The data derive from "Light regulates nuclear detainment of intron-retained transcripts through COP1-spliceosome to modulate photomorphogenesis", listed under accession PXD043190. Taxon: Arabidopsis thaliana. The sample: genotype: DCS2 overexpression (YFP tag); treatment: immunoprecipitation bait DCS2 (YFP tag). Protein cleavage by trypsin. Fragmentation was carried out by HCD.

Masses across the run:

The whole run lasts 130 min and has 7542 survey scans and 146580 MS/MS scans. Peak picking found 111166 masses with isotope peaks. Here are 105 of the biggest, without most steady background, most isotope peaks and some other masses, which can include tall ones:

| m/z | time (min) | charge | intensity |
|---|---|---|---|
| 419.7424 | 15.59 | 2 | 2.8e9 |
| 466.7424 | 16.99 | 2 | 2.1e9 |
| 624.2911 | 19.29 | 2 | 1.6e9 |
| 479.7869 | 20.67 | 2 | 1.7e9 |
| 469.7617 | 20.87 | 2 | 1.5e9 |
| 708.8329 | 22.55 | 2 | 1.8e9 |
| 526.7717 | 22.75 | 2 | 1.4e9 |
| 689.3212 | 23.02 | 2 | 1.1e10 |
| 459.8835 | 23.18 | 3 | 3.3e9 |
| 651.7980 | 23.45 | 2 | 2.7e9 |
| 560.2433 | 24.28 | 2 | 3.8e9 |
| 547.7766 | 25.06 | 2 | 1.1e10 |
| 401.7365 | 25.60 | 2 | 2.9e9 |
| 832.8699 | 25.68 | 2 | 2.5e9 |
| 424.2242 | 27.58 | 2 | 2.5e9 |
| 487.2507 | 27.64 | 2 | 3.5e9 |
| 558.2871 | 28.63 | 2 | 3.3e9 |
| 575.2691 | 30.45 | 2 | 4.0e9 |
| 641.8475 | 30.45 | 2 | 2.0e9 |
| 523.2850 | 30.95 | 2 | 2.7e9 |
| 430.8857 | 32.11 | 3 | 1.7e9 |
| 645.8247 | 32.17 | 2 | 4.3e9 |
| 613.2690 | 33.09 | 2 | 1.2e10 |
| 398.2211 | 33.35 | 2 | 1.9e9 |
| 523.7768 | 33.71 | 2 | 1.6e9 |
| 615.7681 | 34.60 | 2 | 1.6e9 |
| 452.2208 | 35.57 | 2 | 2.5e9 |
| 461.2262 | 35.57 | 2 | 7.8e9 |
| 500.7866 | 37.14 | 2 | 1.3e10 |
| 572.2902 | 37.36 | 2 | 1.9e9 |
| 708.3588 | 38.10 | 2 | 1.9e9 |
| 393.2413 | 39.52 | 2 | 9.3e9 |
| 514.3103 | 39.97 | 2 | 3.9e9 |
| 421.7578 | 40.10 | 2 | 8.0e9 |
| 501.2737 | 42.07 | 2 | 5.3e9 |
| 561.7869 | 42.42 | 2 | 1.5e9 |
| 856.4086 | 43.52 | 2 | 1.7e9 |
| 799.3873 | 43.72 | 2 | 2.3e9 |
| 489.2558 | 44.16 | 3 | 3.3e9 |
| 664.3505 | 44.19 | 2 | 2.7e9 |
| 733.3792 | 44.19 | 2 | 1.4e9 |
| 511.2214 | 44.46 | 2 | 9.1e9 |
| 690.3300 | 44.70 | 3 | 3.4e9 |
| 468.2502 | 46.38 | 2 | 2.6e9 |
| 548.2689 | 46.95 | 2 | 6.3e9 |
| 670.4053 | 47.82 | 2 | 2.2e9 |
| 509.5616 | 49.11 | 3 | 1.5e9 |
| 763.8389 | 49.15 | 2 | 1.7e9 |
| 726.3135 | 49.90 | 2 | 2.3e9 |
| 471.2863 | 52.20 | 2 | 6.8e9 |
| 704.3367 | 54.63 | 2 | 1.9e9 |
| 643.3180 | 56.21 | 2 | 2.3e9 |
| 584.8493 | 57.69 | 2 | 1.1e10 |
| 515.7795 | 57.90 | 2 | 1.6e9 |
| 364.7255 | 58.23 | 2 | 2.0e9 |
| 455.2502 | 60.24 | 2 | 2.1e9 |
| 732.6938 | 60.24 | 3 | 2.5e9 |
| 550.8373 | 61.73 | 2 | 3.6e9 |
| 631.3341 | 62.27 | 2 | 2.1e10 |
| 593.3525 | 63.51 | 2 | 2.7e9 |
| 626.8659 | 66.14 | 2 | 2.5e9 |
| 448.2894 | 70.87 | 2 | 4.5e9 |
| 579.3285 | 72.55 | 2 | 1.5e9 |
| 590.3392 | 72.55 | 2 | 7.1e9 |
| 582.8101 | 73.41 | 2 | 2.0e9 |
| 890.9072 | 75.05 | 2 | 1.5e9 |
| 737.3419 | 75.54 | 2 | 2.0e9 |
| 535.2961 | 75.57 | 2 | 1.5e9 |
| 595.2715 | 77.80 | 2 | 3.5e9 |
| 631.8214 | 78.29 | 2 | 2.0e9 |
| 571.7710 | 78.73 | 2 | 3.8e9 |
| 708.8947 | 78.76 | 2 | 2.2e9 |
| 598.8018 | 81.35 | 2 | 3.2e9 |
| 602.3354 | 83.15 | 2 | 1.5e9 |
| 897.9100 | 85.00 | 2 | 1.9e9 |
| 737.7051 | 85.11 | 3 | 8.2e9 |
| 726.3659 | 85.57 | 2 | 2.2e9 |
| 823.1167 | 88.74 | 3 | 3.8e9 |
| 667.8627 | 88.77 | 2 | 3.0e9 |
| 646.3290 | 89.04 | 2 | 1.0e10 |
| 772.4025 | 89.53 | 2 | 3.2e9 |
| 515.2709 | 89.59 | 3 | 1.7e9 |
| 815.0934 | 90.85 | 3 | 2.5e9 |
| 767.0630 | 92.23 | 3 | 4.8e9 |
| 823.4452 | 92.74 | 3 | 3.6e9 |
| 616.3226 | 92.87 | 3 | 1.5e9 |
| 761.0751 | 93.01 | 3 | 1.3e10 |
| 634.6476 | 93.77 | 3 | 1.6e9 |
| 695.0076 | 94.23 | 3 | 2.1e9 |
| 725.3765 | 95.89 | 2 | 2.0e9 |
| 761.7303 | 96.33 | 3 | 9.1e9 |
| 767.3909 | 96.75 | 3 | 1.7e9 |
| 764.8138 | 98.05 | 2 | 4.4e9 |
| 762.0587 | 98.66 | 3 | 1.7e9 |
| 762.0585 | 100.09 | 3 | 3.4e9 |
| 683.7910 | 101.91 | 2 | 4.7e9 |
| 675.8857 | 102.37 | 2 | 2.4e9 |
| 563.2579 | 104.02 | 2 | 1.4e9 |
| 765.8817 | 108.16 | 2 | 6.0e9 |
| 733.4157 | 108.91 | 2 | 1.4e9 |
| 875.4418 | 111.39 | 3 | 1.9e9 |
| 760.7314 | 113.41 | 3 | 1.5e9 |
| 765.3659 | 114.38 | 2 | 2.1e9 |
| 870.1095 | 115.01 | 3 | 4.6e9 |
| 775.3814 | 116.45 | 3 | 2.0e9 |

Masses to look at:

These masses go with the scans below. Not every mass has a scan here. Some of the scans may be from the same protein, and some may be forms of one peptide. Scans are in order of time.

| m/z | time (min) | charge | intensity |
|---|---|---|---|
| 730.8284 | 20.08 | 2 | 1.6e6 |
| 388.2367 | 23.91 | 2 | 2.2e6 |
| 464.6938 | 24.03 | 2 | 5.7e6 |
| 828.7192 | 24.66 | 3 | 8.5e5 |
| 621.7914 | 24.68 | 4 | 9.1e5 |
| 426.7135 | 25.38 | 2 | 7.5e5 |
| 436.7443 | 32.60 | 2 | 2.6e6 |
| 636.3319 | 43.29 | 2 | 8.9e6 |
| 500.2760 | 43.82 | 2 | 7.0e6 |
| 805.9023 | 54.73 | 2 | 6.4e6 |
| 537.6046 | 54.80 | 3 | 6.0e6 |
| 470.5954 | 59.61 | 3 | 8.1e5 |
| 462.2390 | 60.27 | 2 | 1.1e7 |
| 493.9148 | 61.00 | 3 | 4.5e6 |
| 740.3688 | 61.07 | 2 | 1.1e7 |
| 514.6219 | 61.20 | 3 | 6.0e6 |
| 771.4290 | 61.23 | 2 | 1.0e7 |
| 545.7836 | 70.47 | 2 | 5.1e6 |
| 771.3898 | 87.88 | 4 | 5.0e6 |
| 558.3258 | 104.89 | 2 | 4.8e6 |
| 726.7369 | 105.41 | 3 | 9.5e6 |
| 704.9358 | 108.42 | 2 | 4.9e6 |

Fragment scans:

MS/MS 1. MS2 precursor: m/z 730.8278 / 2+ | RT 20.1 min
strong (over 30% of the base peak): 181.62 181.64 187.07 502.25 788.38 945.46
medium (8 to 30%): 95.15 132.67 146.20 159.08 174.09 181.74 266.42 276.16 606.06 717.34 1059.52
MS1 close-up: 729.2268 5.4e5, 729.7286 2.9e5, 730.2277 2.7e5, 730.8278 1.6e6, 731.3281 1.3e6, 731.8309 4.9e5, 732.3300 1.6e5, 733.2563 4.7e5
Peak annotations:
mz,ion
159.08,a(2)
187.07,b(2)
276.16,y(2)
502.25,y(4)
717.34,y(6)
788.38,y(7)
Best hit: DASENGVASQPEEK
Reliability: fairly high, 90%
Next best: none found

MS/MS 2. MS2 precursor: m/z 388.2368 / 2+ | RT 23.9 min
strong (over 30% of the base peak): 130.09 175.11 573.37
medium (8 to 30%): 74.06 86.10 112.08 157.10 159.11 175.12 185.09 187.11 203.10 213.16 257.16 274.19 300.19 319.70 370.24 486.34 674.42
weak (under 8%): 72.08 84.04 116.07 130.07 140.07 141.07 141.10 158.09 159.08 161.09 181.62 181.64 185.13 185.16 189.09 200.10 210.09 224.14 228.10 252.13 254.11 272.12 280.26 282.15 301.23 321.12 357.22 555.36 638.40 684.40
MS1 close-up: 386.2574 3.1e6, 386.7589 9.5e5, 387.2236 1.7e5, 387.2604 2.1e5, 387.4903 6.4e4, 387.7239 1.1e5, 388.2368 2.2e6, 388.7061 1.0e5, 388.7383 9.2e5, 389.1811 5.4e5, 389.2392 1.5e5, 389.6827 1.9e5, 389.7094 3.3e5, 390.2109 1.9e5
Peak annotations:
mz,ion
72.08,immonium V
74.06,a(1)
86.10,immonium L/I
158.09,y(1)-NH3
159.11,internal-SV-CO
161.09,internal-TS-CO
175.11,a(2)
175.12,y(1)
185.09,b(2)-H2O
185.16,internal-VL-CO
187.11,internal-SV
189.09,internal-TS
203.10,b(2)
213.16,internal-VL
257.16,y(2)-NH3
272.12,b(3)-H2O
274.19,y(2)
300.19,internal-SVL
370.24,y(3)-NH3
486.34,y(4)
555.36,y(5)-H2O
573.37,y(5)
674.42,y(6)
Best hit: TTSVLVR
Reliability: fairly high, 95%
Next best: none found

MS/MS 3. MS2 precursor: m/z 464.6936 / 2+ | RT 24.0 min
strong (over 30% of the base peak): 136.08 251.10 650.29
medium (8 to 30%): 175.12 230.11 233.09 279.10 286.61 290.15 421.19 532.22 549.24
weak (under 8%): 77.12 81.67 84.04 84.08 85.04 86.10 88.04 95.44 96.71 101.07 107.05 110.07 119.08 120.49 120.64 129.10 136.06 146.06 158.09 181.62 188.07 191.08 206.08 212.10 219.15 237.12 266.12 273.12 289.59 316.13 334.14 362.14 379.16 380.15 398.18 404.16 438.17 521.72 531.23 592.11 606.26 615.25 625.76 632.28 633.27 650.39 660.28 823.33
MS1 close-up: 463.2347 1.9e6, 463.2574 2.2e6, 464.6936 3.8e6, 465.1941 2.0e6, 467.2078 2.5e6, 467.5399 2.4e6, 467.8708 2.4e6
Peak annotations:
mz,ion
84.04,immonium Q-NH3
88.04,a(1)
101.07,immonium Q
136.08,immonium Y
158.09,y(1)-NH3
175.12,y(1)
212.10,internal-TQ-H2O
230.11,internal-TQ
251.10,a(2)
266.12,y(4)-H2O 2+
273.12,y(2)-NH3
279.10,b(2)
290.15,y(2)
362.14,b(3)-H2O
380.15,b(3)
398.18,y(6)-H2O 2+
404.16,y(3)-NH3
421.19,y(3)
531.23,y(4)-H2O
532.22,y(4)-NH3
549.24,y(4)
632.28,y(5)-H2O
633.27,y(5)-NH3
650.29,y(5)
Best hit: DYTQMDR
Reliability: high, 99%
Next best: none found

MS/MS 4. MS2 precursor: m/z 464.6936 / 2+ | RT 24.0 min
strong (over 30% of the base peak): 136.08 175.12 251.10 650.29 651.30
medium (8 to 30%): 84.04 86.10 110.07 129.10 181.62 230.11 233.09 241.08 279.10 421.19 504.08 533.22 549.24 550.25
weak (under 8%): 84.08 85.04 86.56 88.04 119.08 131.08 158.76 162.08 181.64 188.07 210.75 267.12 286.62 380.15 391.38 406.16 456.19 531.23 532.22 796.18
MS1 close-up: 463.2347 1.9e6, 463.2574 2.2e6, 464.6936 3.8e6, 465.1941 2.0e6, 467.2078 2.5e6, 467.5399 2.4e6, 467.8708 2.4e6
Same precursor as scan 3 and at about the same time. Shared peaks include scan 3's b(2), b(3), y(1), y(3), y(4) and y(5).
Peak annotations:
mz,ion
84.04,immonium Q-NH3
88.04,a(1)
136.08,immonium Y
175.12,y(1)
230.11,internal-TQ
251.10,a(2)
279.10,b(2)
380.15,b(3)
421.19,y(3)
456.19,precursor-NH3 2+
531.23,y(4)-H2O
532.22,y(4)-NH3
549.24,y(4)
650.29,y(5)
Best hit: DYTQMDR
Reliability: fairly high, 90%
Next best: none found

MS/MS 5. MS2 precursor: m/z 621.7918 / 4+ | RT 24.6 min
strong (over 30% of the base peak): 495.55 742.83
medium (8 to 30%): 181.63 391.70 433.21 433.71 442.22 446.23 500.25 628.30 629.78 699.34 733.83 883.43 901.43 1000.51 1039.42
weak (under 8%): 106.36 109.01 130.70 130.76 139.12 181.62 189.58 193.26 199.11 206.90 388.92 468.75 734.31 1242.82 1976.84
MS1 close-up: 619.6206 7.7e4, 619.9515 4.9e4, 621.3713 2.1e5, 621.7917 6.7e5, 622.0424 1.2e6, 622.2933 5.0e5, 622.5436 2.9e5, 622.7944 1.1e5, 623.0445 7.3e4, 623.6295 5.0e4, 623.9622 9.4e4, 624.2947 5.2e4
Peak annotations:
mz,ion
391.70,b(7)-H2O 2+
442.22,b(8)-H2O 2+
446.23,y(4)
495.55,y(13) 3+
500.25,b(4)
628.30,b(5)
629.78,y(11) 2+
699.34,b(6)
733.83,y(13)-H2O 2+
734.31,y(13)-NH3 2+
742.83,y(13) 2+
883.43,b(8)-H2O
901.43,b(8)
1000.51,b(9)
Best hit: ERVDQATTVPEDESSEHKPSDK
Reliability: fairly high, 90%
Next best: none found

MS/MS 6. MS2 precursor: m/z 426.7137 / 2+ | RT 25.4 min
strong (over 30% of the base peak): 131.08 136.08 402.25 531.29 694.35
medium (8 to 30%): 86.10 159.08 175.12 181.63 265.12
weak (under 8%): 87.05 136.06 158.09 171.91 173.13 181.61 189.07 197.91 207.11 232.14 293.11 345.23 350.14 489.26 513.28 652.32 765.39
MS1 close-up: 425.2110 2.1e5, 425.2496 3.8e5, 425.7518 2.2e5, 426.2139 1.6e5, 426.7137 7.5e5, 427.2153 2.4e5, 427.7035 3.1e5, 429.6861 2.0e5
Peak annotations:
mz,ion
86.10,immonium L/I
131.08,a(2)
136.08,immonium Y
158.09,y(1)-NH3
159.08,b(2)
175.12,y(1)
232.14,y(2)
265.12,internal-YE-CO
293.11,internal-YE
345.23,y(3)
350.14,internal-YEG
402.25,y(4)
513.28,y(5)-H2O
531.29,y(5)
694.35,y(6)
765.39,y(7)
Best hit: SAYEGLGR
Reliability: high, 99%
Next best: none found

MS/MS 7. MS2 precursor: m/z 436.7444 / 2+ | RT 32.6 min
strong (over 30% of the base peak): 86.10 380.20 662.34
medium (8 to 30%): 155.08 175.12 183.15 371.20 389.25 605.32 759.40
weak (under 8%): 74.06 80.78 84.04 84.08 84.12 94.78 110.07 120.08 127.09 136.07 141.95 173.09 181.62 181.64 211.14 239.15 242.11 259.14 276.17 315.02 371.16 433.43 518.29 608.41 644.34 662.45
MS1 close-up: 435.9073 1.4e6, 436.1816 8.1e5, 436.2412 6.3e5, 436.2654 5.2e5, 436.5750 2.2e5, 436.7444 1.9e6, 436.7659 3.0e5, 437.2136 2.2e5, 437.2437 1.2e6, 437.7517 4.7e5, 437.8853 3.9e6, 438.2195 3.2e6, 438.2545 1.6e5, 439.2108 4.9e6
Peak annotations:
mz,ion
74.06,immonium T
84.04,immonium E-H2O
86.10,immonium L/I
127.09,internal-PG-CO
155.08,internal-PG
175.12,y(1)
183.15,a(2)
211.14,b(2)
242.11,internal-PGS
259.14,y(2)-NH3
276.17,y(2)
371.16,internal-PGSE
371.20,y(7)-H2O 2+
380.20,y(7) 2+
389.25,y(3)
518.29,y(4)
605.32,y(5)
644.34,y(6)-H2O
662.34,y(6)
759.40,y(7)
Best hit: LPGSELTR
Reliability: high, 99%
Next best: none found

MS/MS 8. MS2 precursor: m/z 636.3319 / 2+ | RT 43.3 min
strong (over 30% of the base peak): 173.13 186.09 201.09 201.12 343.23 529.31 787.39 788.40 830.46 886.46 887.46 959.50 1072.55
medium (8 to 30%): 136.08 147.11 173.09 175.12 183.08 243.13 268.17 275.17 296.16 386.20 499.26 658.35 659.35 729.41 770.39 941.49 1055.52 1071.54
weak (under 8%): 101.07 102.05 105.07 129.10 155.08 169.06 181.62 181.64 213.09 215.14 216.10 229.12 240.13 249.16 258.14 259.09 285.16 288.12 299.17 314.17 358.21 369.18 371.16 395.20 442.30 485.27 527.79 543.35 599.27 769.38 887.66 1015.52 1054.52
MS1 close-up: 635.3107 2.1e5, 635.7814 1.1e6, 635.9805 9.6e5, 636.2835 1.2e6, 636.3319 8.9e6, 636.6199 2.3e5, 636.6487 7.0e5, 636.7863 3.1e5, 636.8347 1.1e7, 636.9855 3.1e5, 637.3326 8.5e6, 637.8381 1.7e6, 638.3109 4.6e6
Peak annotations:
mz,ion
101.07,immonium Q
102.05,immonium E
173.13,a(2)
175.12,y(1)
201.12,b(2)
240.13,b(3)-H2O
258.14,b(3)
285.16,internal-GQV
299.17,internal-LGQ
358.21,a(4)
369.18,b(4)-NH3
386.20,b(4)
485.27,b(5)
529.31,y(5)
658.35,y(6)
769.38,y(7)-H2O
787.39,y(7)
886.46,y(8)
1054.52,y(10)-NH3
1071.54,y(10)
Best hit: SLGQVEEPTGVR
Reliability: high, 99%
Next best: none found

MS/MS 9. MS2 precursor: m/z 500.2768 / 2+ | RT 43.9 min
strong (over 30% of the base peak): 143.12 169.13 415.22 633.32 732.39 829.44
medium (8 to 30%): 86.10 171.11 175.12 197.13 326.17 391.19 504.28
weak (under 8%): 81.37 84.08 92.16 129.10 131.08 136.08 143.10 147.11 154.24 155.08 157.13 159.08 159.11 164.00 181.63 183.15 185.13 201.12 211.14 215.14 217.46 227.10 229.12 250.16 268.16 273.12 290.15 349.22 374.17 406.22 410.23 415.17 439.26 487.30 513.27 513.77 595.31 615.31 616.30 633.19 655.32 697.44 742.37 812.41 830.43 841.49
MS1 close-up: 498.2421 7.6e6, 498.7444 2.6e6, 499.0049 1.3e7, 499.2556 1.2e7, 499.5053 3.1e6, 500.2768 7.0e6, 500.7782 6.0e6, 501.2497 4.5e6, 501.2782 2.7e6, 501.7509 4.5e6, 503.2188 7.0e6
Peak annotations:
mz,ion
86.10,immonium L/I
143.12,a(2)
169.13,internal-VP-CO
171.11,b(2)
175.12,y(1)
197.13,internal-VP
201.12,internal-VE-CO
215.14,internal-LT
229.12,internal-VE
268.16,b(3)
273.12,y(2)-NH3
290.15,y(2)
326.17,internal-PVE
349.22,b(4)-H2O
374.17,y(3)-NH3
391.19,y(3)
406.22,y(7)-H2O 2+
415.22,y(7) 2+
439.26,internal-PVEL
504.28,y(4)
615.31,y(5)-H2O
633.32,y(5)
732.39,y(6)
812.41,y(7)-NH3
829.44,y(7)
Best hit: AVPVELTDR
Reliability: high, 99%
Next best: none found

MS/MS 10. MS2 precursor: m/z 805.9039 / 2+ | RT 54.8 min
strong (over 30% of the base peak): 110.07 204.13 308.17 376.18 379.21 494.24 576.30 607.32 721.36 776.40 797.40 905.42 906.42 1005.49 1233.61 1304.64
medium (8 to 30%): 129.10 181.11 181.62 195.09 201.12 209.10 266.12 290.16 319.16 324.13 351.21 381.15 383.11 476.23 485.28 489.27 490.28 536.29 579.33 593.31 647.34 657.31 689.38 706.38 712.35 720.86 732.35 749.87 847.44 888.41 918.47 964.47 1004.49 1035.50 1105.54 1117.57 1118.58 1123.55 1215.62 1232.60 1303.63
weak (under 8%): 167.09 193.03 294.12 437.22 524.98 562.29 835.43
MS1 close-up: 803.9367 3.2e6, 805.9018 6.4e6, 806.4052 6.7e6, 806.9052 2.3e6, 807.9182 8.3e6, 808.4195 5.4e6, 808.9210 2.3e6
Peak annotations:
mz,ion
110.07,immonium H
129.10,y(1)-H2O
167.09,internal-GH-CO
181.11,internal-HA-CO
195.09,internal-GH
201.12,internal-SL
204.13,y(2)
209.10,internal-HA
266.12,internal-GHA
290.16,b(3)-H2O
308.17,b(3)
319.16,y(3)
324.13,internal-HAD
351.21,a(4)
376.18,y(4)
379.21,b(4)
437.22,internal-HADL
476.23,b(5)-H2O
489.27,y(5)
494.24,b(5)
576.30,y(6)
579.33,a(6)
607.32,b(6)
647.34,y(7)
706.38,b(7)
720.86,y(14) 2+
797.40,precursor-NH3 2+
835.43,b(8)
905.42,y(9)
964.47,b(9)
1004.49,y(10)
1117.57,y(11)
1232.60,y(12)
1303.63,y(13)
Best hit: LGHADLVEEASLGDGK
Reliability: high, 99%
Next best: none found

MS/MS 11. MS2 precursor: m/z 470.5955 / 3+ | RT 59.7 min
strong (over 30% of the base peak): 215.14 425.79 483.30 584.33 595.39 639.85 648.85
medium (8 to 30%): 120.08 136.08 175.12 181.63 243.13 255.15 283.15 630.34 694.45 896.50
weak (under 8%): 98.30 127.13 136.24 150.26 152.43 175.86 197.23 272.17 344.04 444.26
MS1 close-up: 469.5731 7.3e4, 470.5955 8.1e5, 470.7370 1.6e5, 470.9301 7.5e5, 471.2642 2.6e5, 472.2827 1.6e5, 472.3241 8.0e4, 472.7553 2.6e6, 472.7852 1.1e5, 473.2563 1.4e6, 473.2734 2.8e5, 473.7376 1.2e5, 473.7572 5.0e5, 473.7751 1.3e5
Peak annotations:
mz,ion
175.12,y(1)
215.14,a(2)
243.13,b(2)
255.15,y(2)-NH3
272.17,y(2)
425.79,y(7) 2+
483.30,y(8) 2+
584.33,y(10) 2+
595.39,y(5)
639.85,y(11)-H2O 2+
648.85,y(11) 2+
694.45,y(6)
Best hit: IESDDRVPLLPR
Reliability: high, 99%
Next best: none found

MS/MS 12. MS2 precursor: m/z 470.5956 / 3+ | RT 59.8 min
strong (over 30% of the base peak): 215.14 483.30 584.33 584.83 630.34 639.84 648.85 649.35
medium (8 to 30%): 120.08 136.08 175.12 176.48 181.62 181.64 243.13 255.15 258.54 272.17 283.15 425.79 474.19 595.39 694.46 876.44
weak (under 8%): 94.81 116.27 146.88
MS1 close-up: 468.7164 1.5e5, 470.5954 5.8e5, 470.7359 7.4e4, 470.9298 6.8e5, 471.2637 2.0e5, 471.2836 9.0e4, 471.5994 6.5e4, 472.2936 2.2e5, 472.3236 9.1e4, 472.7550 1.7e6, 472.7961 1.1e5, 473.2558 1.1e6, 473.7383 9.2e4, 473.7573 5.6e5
The same precursor as scan 11 and at about the same time. Shared peaks include that scan's y(1), y(2), y(5), y(6), y(7) 2+, y(8) 2+, y(10) 2+ and y(11) 2+.
Peak annotations:
mz,ion
175.12,y(1)
215.14,a(2)
243.13,b(2)
255.15,y(2)-NH3
272.17,y(2)
425.79,y(7) 2+
483.30,y(8) 2+
584.33,y(10) 2+
584.83,y(10) 2+ M+1
595.39,y(5)
639.84,y(11)-H2O 2+
648.85,y(11) 2+
649.35,y(11) 2+ M+1
694.46,y(6)
Best hit: IESDDRVPLLPR
Reliability: high, 99%
Next best: none found

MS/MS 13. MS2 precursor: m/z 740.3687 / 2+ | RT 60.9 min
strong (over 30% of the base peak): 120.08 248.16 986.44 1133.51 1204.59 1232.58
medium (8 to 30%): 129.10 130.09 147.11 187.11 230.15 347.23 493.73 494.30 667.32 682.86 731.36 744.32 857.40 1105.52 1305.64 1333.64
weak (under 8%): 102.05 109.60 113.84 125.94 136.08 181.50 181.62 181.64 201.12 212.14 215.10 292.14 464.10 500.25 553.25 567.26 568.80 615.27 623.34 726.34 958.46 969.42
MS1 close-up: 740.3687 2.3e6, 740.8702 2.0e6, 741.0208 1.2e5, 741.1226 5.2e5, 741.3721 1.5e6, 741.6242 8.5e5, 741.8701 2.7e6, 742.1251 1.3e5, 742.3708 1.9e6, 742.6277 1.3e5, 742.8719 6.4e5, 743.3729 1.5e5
Peak annotations:
mz,ion
102.05,immonium E
120.08,immonium F
129.10,y(1)-H2O
130.09,y(1)-NH3
147.11,y(1)
187.11,a(2)
201.12,internal-VT
215.10,b(2)
230.15,y(2)-H2O
248.16,y(2)
347.23,y(3)
493.73,b(8) 2+
494.30,y(4)
500.25,b(4)
567.26,b(9) 2+
568.80,y(9) 2+
615.27,b(5)
623.34,y(5)
667.32,b(11) 2+
682.86,y(11) 2+
731.36,precursor-H2O 2+
744.32,b(6)
857.40,b(7)
969.42,b(8)-NH3
986.44,b(8)
1105.52,a(9)
1133.51,b(9)
1204.59,a(10)
1232.58,b(10)
1305.64,a(11)
1333.64,b(11)
Best hit: DVERDEIEFVTK
Reliability: high, 99%
Next best: none found

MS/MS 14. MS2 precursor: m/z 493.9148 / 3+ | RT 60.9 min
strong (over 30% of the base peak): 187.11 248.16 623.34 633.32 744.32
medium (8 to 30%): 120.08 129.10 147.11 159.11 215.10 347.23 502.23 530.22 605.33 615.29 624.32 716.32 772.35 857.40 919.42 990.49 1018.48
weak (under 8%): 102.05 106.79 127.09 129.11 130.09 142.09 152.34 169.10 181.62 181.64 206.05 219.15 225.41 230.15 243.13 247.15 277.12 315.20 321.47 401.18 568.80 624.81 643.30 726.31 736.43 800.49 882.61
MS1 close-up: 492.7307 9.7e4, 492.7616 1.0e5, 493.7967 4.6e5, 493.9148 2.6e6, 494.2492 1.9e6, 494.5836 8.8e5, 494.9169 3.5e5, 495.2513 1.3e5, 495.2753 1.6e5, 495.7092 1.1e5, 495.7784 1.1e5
The same neutral mass as scan 13, in a different charge state and at about the same time. Shared peaks include scan 13's b(2), b(6), b(7), y(1), y(2), y(3), y(5) and y(9) 2+.
Peak annotations:
mz,ion
102.05,immonium E
120.08,immonium F
129.10,y(1)-H2O
130.09,y(1)-NH3
147.11,y(1)
187.11,a(2)
215.10,b(2)
230.15,y(2)-H2O
243.13,internal-EI
248.16,y(2)
277.12,internal-EF
347.23,y(3)
401.18,internal-ERD
530.22,internal-ERDE
568.80,y(9) 2+
605.33,y(5)-H2O
623.34,y(5)
624.81,y(10)-NH3 2+
633.32,y(10) 2+
716.32,a(6)
726.31,b(6)-H2O
744.32,b(6)
857.40,b(7)
Best hit: DVERDEIEFVTK
Reliability: high, 99%
Next best: none found

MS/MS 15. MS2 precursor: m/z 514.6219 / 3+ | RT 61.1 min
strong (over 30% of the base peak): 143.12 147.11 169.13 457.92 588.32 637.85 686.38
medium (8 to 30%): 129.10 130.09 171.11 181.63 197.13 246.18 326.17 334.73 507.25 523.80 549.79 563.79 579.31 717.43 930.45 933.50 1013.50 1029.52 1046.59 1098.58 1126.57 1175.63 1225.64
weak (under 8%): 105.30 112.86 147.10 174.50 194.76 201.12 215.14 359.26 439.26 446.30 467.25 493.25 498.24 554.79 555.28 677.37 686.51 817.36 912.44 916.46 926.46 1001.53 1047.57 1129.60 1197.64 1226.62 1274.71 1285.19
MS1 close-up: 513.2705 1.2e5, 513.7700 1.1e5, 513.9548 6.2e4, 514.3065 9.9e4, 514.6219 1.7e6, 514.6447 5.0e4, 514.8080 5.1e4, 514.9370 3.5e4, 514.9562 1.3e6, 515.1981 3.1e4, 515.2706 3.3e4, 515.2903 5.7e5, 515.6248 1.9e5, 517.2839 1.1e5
Against scan 9, the neutral mass is about 542.30 Da heavier. The peaks in common include scan 9's b(2). Moved by the same mass: that scan's y(1) to 717.43 (y(6) here), y(3) to 933.50 (y(8) here), y(4) to 1046.59 (y(9) here), y(5) to 1175.63 (y(10) here), y(6) to 1274.71 (y(11) here).
Peak annotations:
mz,ion
129.10,y(1)-H2O
130.09,y(1)-NH3
143.12,a(2)
147.11,y(1)
169.13,internal-VP-CO
171.11,b(2)
197.13,internal-VP
201.12,internal-SL
215.14,y(4)-NH3 2+
246.18,y(2)
326.17,internal-PVE
359.26,y(3)
439.26,internal-PVEL
446.30,y(4)
457.92,y(12) 3+
467.25,y(8) 2+
523.80,y(9) 2+
579.31,y(10)-H2O 2+
588.32,y(10) 2+
637.85,y(11) 2+
677.37,y(12)-H2O 2+
686.38,y(12) 2+
717.43,y(6)
916.46,y(8)-NH3
933.50,y(8)
1046.59,y(9)
1175.63,y(10)
1274.71,y(11)
Best hit: AVPVELTDRDSLVK
Reliability: high, 99%
Next best: none found

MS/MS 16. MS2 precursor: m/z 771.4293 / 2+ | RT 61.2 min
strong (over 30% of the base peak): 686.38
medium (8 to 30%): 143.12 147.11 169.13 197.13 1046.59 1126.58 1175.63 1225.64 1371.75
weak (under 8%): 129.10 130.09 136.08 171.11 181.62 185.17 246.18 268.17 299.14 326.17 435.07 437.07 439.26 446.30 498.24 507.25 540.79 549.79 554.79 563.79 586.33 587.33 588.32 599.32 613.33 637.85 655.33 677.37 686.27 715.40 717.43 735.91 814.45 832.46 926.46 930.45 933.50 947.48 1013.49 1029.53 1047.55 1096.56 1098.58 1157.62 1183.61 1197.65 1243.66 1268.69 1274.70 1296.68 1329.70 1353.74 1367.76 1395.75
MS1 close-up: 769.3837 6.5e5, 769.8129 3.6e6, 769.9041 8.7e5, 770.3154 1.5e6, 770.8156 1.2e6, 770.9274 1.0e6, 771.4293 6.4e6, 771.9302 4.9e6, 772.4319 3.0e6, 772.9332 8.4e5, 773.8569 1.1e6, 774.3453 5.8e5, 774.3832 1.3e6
Same neutral mass as scan 15, in a different charge state and at about the same time. Shared peaks include that scan's y(6), y(8), y(9), y(10), y(10) 2+, y(11), y(11) 2+ and y(12) 2+.
Peak annotations:
mz,ion
129.10,y(1)-H2O
130.09,y(1)-NH3
143.12,a(2)
147.11,y(1)
169.13,internal-VP-CO
171.11,b(2)
197.13,internal-VP
246.18,y(2)
268.17,b(3)
326.17,internal-PVE
439.26,internal-PVEL
446.30,y(4)
588.32,y(10) 2+
637.85,y(11) 2+
655.33,internal-PVELTD
677.37,y(12)-H2O 2+
686.38,y(12) 2+
717.43,y(6)
735.91,y(13) 2+
814.45,y(7)-H2O
832.46,y(7)
933.50,y(8)
1046.59,y(9)
1096.56,b(10)
1157.62,y(10)-H2O
1175.63,y(10)
1268.69,a(12)
1274.70,y(11)
1296.68,b(12)
1353.74,y(12)-H2O
1367.76,a(13)
1371.75,y(12)
1395.75,b(13)
Best hit: AVPVELTDRDSLVK
Reliability: high, 99%
Next best: none found

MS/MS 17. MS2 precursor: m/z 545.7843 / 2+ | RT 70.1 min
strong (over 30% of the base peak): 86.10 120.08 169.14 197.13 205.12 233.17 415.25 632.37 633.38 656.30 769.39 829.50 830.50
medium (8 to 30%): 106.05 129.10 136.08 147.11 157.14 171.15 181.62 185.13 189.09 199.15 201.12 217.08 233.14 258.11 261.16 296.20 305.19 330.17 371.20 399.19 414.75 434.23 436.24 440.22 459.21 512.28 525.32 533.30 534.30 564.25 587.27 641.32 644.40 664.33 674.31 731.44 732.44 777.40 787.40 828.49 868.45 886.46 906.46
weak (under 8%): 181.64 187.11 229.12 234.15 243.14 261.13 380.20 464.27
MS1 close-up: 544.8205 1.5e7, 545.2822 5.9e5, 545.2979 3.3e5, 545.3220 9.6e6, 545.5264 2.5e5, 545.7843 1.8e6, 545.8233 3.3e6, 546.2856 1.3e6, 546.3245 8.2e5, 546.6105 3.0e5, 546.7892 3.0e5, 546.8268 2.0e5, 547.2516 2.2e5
Peak annotations:
mz,ion
86.10,immonium L/I
106.05,y(1)
187.11,y(2)-H2O
189.09,a(2)
205.12,y(2)
217.08,b(2)
330.17,b(3)
371.20,internal-IEQ
459.21,b(4)
587.27,b(5)
632.37,y(6)
656.30,b(6)-H2O
674.31,b(6)
769.39,b(7)-H2O
787.40,b(7)
868.45,b(8)-H2O
886.46,b(8)
Best hit: TDIEQSIVVS
Reliability: high, 99%
Next best: none found

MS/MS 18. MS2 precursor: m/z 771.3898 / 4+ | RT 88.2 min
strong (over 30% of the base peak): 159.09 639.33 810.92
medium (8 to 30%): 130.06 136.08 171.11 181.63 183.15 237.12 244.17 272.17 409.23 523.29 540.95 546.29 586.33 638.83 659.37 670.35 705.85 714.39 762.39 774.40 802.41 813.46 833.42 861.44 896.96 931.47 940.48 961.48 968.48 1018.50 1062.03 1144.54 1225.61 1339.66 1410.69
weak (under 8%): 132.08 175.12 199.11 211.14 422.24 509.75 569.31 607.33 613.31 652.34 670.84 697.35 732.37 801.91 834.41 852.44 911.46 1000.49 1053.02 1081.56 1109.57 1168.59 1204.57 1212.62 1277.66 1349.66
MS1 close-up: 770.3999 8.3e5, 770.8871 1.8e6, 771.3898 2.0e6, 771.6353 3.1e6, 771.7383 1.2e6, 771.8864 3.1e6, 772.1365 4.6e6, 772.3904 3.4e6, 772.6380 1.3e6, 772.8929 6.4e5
Peak annotations:
mz,ion
175.12,y(1)
523.29,b(6)
639.33,b(13) 2+
697.35,y(14)-NH3 2+
774.40,y(15) 2+
1000.49,b(20) 2+
1081.56,y(11)
1168.59,y(12)
1277.66,b(13)
Best hit: AGLPSPM[Oxidation]RIGGSHAANHLESPSPSSLSPPGR with an M+2 precursor
Reliability: low, 60%
Next best: none found

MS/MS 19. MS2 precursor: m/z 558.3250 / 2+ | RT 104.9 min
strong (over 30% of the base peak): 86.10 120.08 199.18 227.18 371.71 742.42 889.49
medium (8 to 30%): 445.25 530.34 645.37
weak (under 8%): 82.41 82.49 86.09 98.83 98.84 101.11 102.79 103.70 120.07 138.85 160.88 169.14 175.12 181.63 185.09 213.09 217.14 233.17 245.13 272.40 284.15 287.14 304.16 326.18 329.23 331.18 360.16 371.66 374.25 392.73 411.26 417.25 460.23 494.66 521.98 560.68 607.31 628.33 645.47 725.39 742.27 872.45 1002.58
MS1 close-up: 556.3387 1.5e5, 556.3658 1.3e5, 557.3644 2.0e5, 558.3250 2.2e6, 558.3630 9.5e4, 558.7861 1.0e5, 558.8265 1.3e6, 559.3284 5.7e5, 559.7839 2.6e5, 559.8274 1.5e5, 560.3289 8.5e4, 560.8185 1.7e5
Peak annotations:
mz,ion
86.10,immonium L/I
120.08,immonium F
175.12,y(1)
185.09,internal-PD-CO
199.18,a(2)
213.09,internal-PD
217.14,internal-FP-CO
227.18,b(2)
245.13,internal-FP
287.14,y(2)-NH3
304.16,y(2)
326.18,internal-PDL
360.16,internal-FPD
371.71,y(6) 2+
374.25,b(3)
417.25,y(3)
445.25,y(7) 2+
530.34,y(4)
645.37,y(5)
725.39,y(6)-NH3
742.42,y(6)
889.49,y(7)
1002.58,y(8)
Best hit: LIFPDLLER
Reliability: high, 99%
Next best: none found

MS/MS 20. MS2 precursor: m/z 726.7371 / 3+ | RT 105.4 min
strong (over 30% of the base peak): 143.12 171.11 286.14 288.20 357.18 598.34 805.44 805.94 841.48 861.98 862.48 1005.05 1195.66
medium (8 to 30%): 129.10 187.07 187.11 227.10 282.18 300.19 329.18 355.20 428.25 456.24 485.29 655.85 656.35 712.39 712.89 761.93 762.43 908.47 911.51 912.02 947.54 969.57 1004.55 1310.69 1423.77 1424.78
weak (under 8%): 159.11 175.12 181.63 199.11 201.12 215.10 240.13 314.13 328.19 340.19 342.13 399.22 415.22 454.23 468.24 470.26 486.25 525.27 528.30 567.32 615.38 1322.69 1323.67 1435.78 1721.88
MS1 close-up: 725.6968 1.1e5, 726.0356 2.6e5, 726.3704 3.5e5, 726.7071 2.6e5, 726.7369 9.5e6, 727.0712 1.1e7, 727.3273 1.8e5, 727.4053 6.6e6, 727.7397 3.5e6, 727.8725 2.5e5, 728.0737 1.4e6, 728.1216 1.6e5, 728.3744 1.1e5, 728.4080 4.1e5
Peak annotations:
mz,ion
143.12,a(2)
159.11,internal-SV-CO
171.11,b(2)
175.12,y(1)
187.07,internal-DA
187.11,internal-SV
199.11,internal-PE-CO
201.12,internal-LS
215.10,internal-VD
227.10,internal-PE
282.18,internal-VLS-H2O
286.14,b(3)
288.20,y(2)
300.19,internal-VLS
328.19,internal-VID
329.18,a(4)
340.19,internal-PEI
342.13,internal-DPE
355.20,internal-PEK
357.18,b(4)
399.22,internal-DAVL
415.22,internal-SVID
428.25,a(5)
456.24,b(5)
485.29,y(8) 2+
598.34,y(10) 2+
615.38,y(5)
655.85,y(11) 2+
712.39,y(12) 2+
712.89,y(12) 2+ M+1
761.93,y(13) 2+
762.43,y(13) 2+ M+1
805.44,y(14) 2+
805.94,y(14) 2+ M+1
841.48,y(7)
861.98,y(15) 2+
862.48,y(15) 2+ M+1
911.51,y(16) 2+
912.02,y(16) 2+ M+1
969.57,y(8)
1004.55,y(18) 2+
1005.05,y(18) 2+ M+1
1195.66,y(10)
1310.69,y(11)
1423.77,y(12)
1424.78,y(12) M+1
Best hit: AVDAVLSVIDPEKPEIVDLR
Reliability: high, 99%
Next best: none found

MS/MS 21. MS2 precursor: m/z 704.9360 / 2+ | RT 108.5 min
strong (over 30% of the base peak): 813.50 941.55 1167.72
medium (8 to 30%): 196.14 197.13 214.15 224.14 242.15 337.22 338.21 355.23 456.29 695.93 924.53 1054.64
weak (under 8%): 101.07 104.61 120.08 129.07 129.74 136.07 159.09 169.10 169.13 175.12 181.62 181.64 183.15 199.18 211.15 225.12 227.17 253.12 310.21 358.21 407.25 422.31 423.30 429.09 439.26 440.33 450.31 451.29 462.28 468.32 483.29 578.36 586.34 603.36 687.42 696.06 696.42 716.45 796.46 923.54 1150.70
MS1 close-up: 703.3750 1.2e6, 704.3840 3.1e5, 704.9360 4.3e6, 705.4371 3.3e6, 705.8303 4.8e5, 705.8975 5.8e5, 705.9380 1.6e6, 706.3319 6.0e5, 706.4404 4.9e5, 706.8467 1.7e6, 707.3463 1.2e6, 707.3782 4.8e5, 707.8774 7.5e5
Peak annotations:
mz,ion
101.07,a(1)
120.08,immonium F
169.10,internal-PA
175.12,y(1)
183.15,internal-PL-CO
199.18,internal-IL-CO
211.15,internal-PL
214.15,a(2)
224.14,b(2)-H2O
225.12,b(2)-NH3
227.17,internal-IL
242.15,b(2)
337.22,b(3)-H2O
338.21,b(3)-NH3
355.23,b(3)
358.21,internal-PLF
407.25,y(7) 2+
439.26,y(4)-NH3
450.31,b(4)-H2O
451.29,b(4)-NH3
456.29,y(4)
468.32,b(4)
578.36,b(5)-H2O
586.34,y(5)-NH3
603.36,y(5)
695.93,precursor-H2O 2+
696.42,precursor-NH3 2+
716.45,y(6)
796.46,y(7)-NH3
813.50,y(7)
924.53,y(8)-NH3
941.55,y(8)
1054.64,y(9)
1150.70,y(10)-NH3
1167.72,y(10)
Best hit: QILIQPLFPAIR
Reliability: high, 99%
Next best: none found

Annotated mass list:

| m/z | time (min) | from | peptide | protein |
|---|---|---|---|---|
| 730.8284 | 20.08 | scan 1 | DASENGVASQPEEK | COG8 |
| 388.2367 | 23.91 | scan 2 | TTSVLVR | CCT4 |
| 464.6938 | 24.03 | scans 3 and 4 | DYTQMDR | CCT4 |
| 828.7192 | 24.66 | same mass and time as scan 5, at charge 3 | ERVDQATTVPEDESSEHKPSDK | PDIL5-2 |
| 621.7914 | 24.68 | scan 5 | ERVDQATTVPEDESSEHKPSDK | PDIL5-2 |
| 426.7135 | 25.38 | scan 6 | SAYEGLGR | COG8 |
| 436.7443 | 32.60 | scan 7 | LPGSELTR | VPS54 |
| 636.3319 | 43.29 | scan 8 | SLGQVEEPTGVR | PDIL5-2 |
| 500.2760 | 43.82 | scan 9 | AVPVELTDR | CCT4 |
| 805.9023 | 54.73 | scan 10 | LGHADLVEEASLGDGK | CCT4 |
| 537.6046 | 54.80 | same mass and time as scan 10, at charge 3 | LGHADLVEEASLGDGK | CCT4 |
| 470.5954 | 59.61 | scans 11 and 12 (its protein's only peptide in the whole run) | IESDDRVPLLPR | At2g43240 (rests on one peptide) |
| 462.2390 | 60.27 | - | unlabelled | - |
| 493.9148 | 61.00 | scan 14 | DVERDEIEFVTK | CCT4 |
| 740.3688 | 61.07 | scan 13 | DVERDEIEFVTK | CCT4 |
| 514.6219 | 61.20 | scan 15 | AVPVELTDRDSLVK | CCT4 |
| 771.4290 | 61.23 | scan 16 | AVPVELTDRDSLVK | CCT4 |
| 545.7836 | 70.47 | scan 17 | TDIEQSIVVS | CCT4 |
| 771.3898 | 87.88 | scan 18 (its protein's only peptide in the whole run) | AGLPSPM[Oxidation]RIGGSHAANHLESPSPSSLSPPGR with an M+2 precursor (uncertain) | srm102, if the peptide is right (rests on one peptide) |
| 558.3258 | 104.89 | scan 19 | LIFPDLLER | TIC20-V |
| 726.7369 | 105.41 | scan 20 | AVDAVLSVIDPEKPEIVDLR | CCT4 |
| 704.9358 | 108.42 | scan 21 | QILIQPLFPAIR | TIC20-V |

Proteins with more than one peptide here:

- Scans 1 and 6: 2 peptides of Conserved oligomeric Golgi complex subunit 8 (COG8, Q84K25). These scans cover residues 499-506 and 530-543 of its 569 residues.
- Scans 2, 3, 4, 9, 10, 13, 14, 15, 16, 17 and 20: 8 peptides of T-complex protein 1 subunit delta (CCT4, Q9LV21). These scans cover residues 148-161, 183-202, 256-272, 325-336, 354-369 and 382-388 of its 536 residues.
- Scans 5 and 8: 2 peptides of Protein disulfide-isomerase 5-2 (PDIL5-2, Q94F09). These scans cover residues 398-409 and 416-437 of its 440 residues.
- Scans 19 and 21: 2 peptides of Protein TIC 20-v, chloroplastic (TIC20-V, Q9FM67). These scans cover residues 91-102 and 146-154 of its 209 residues.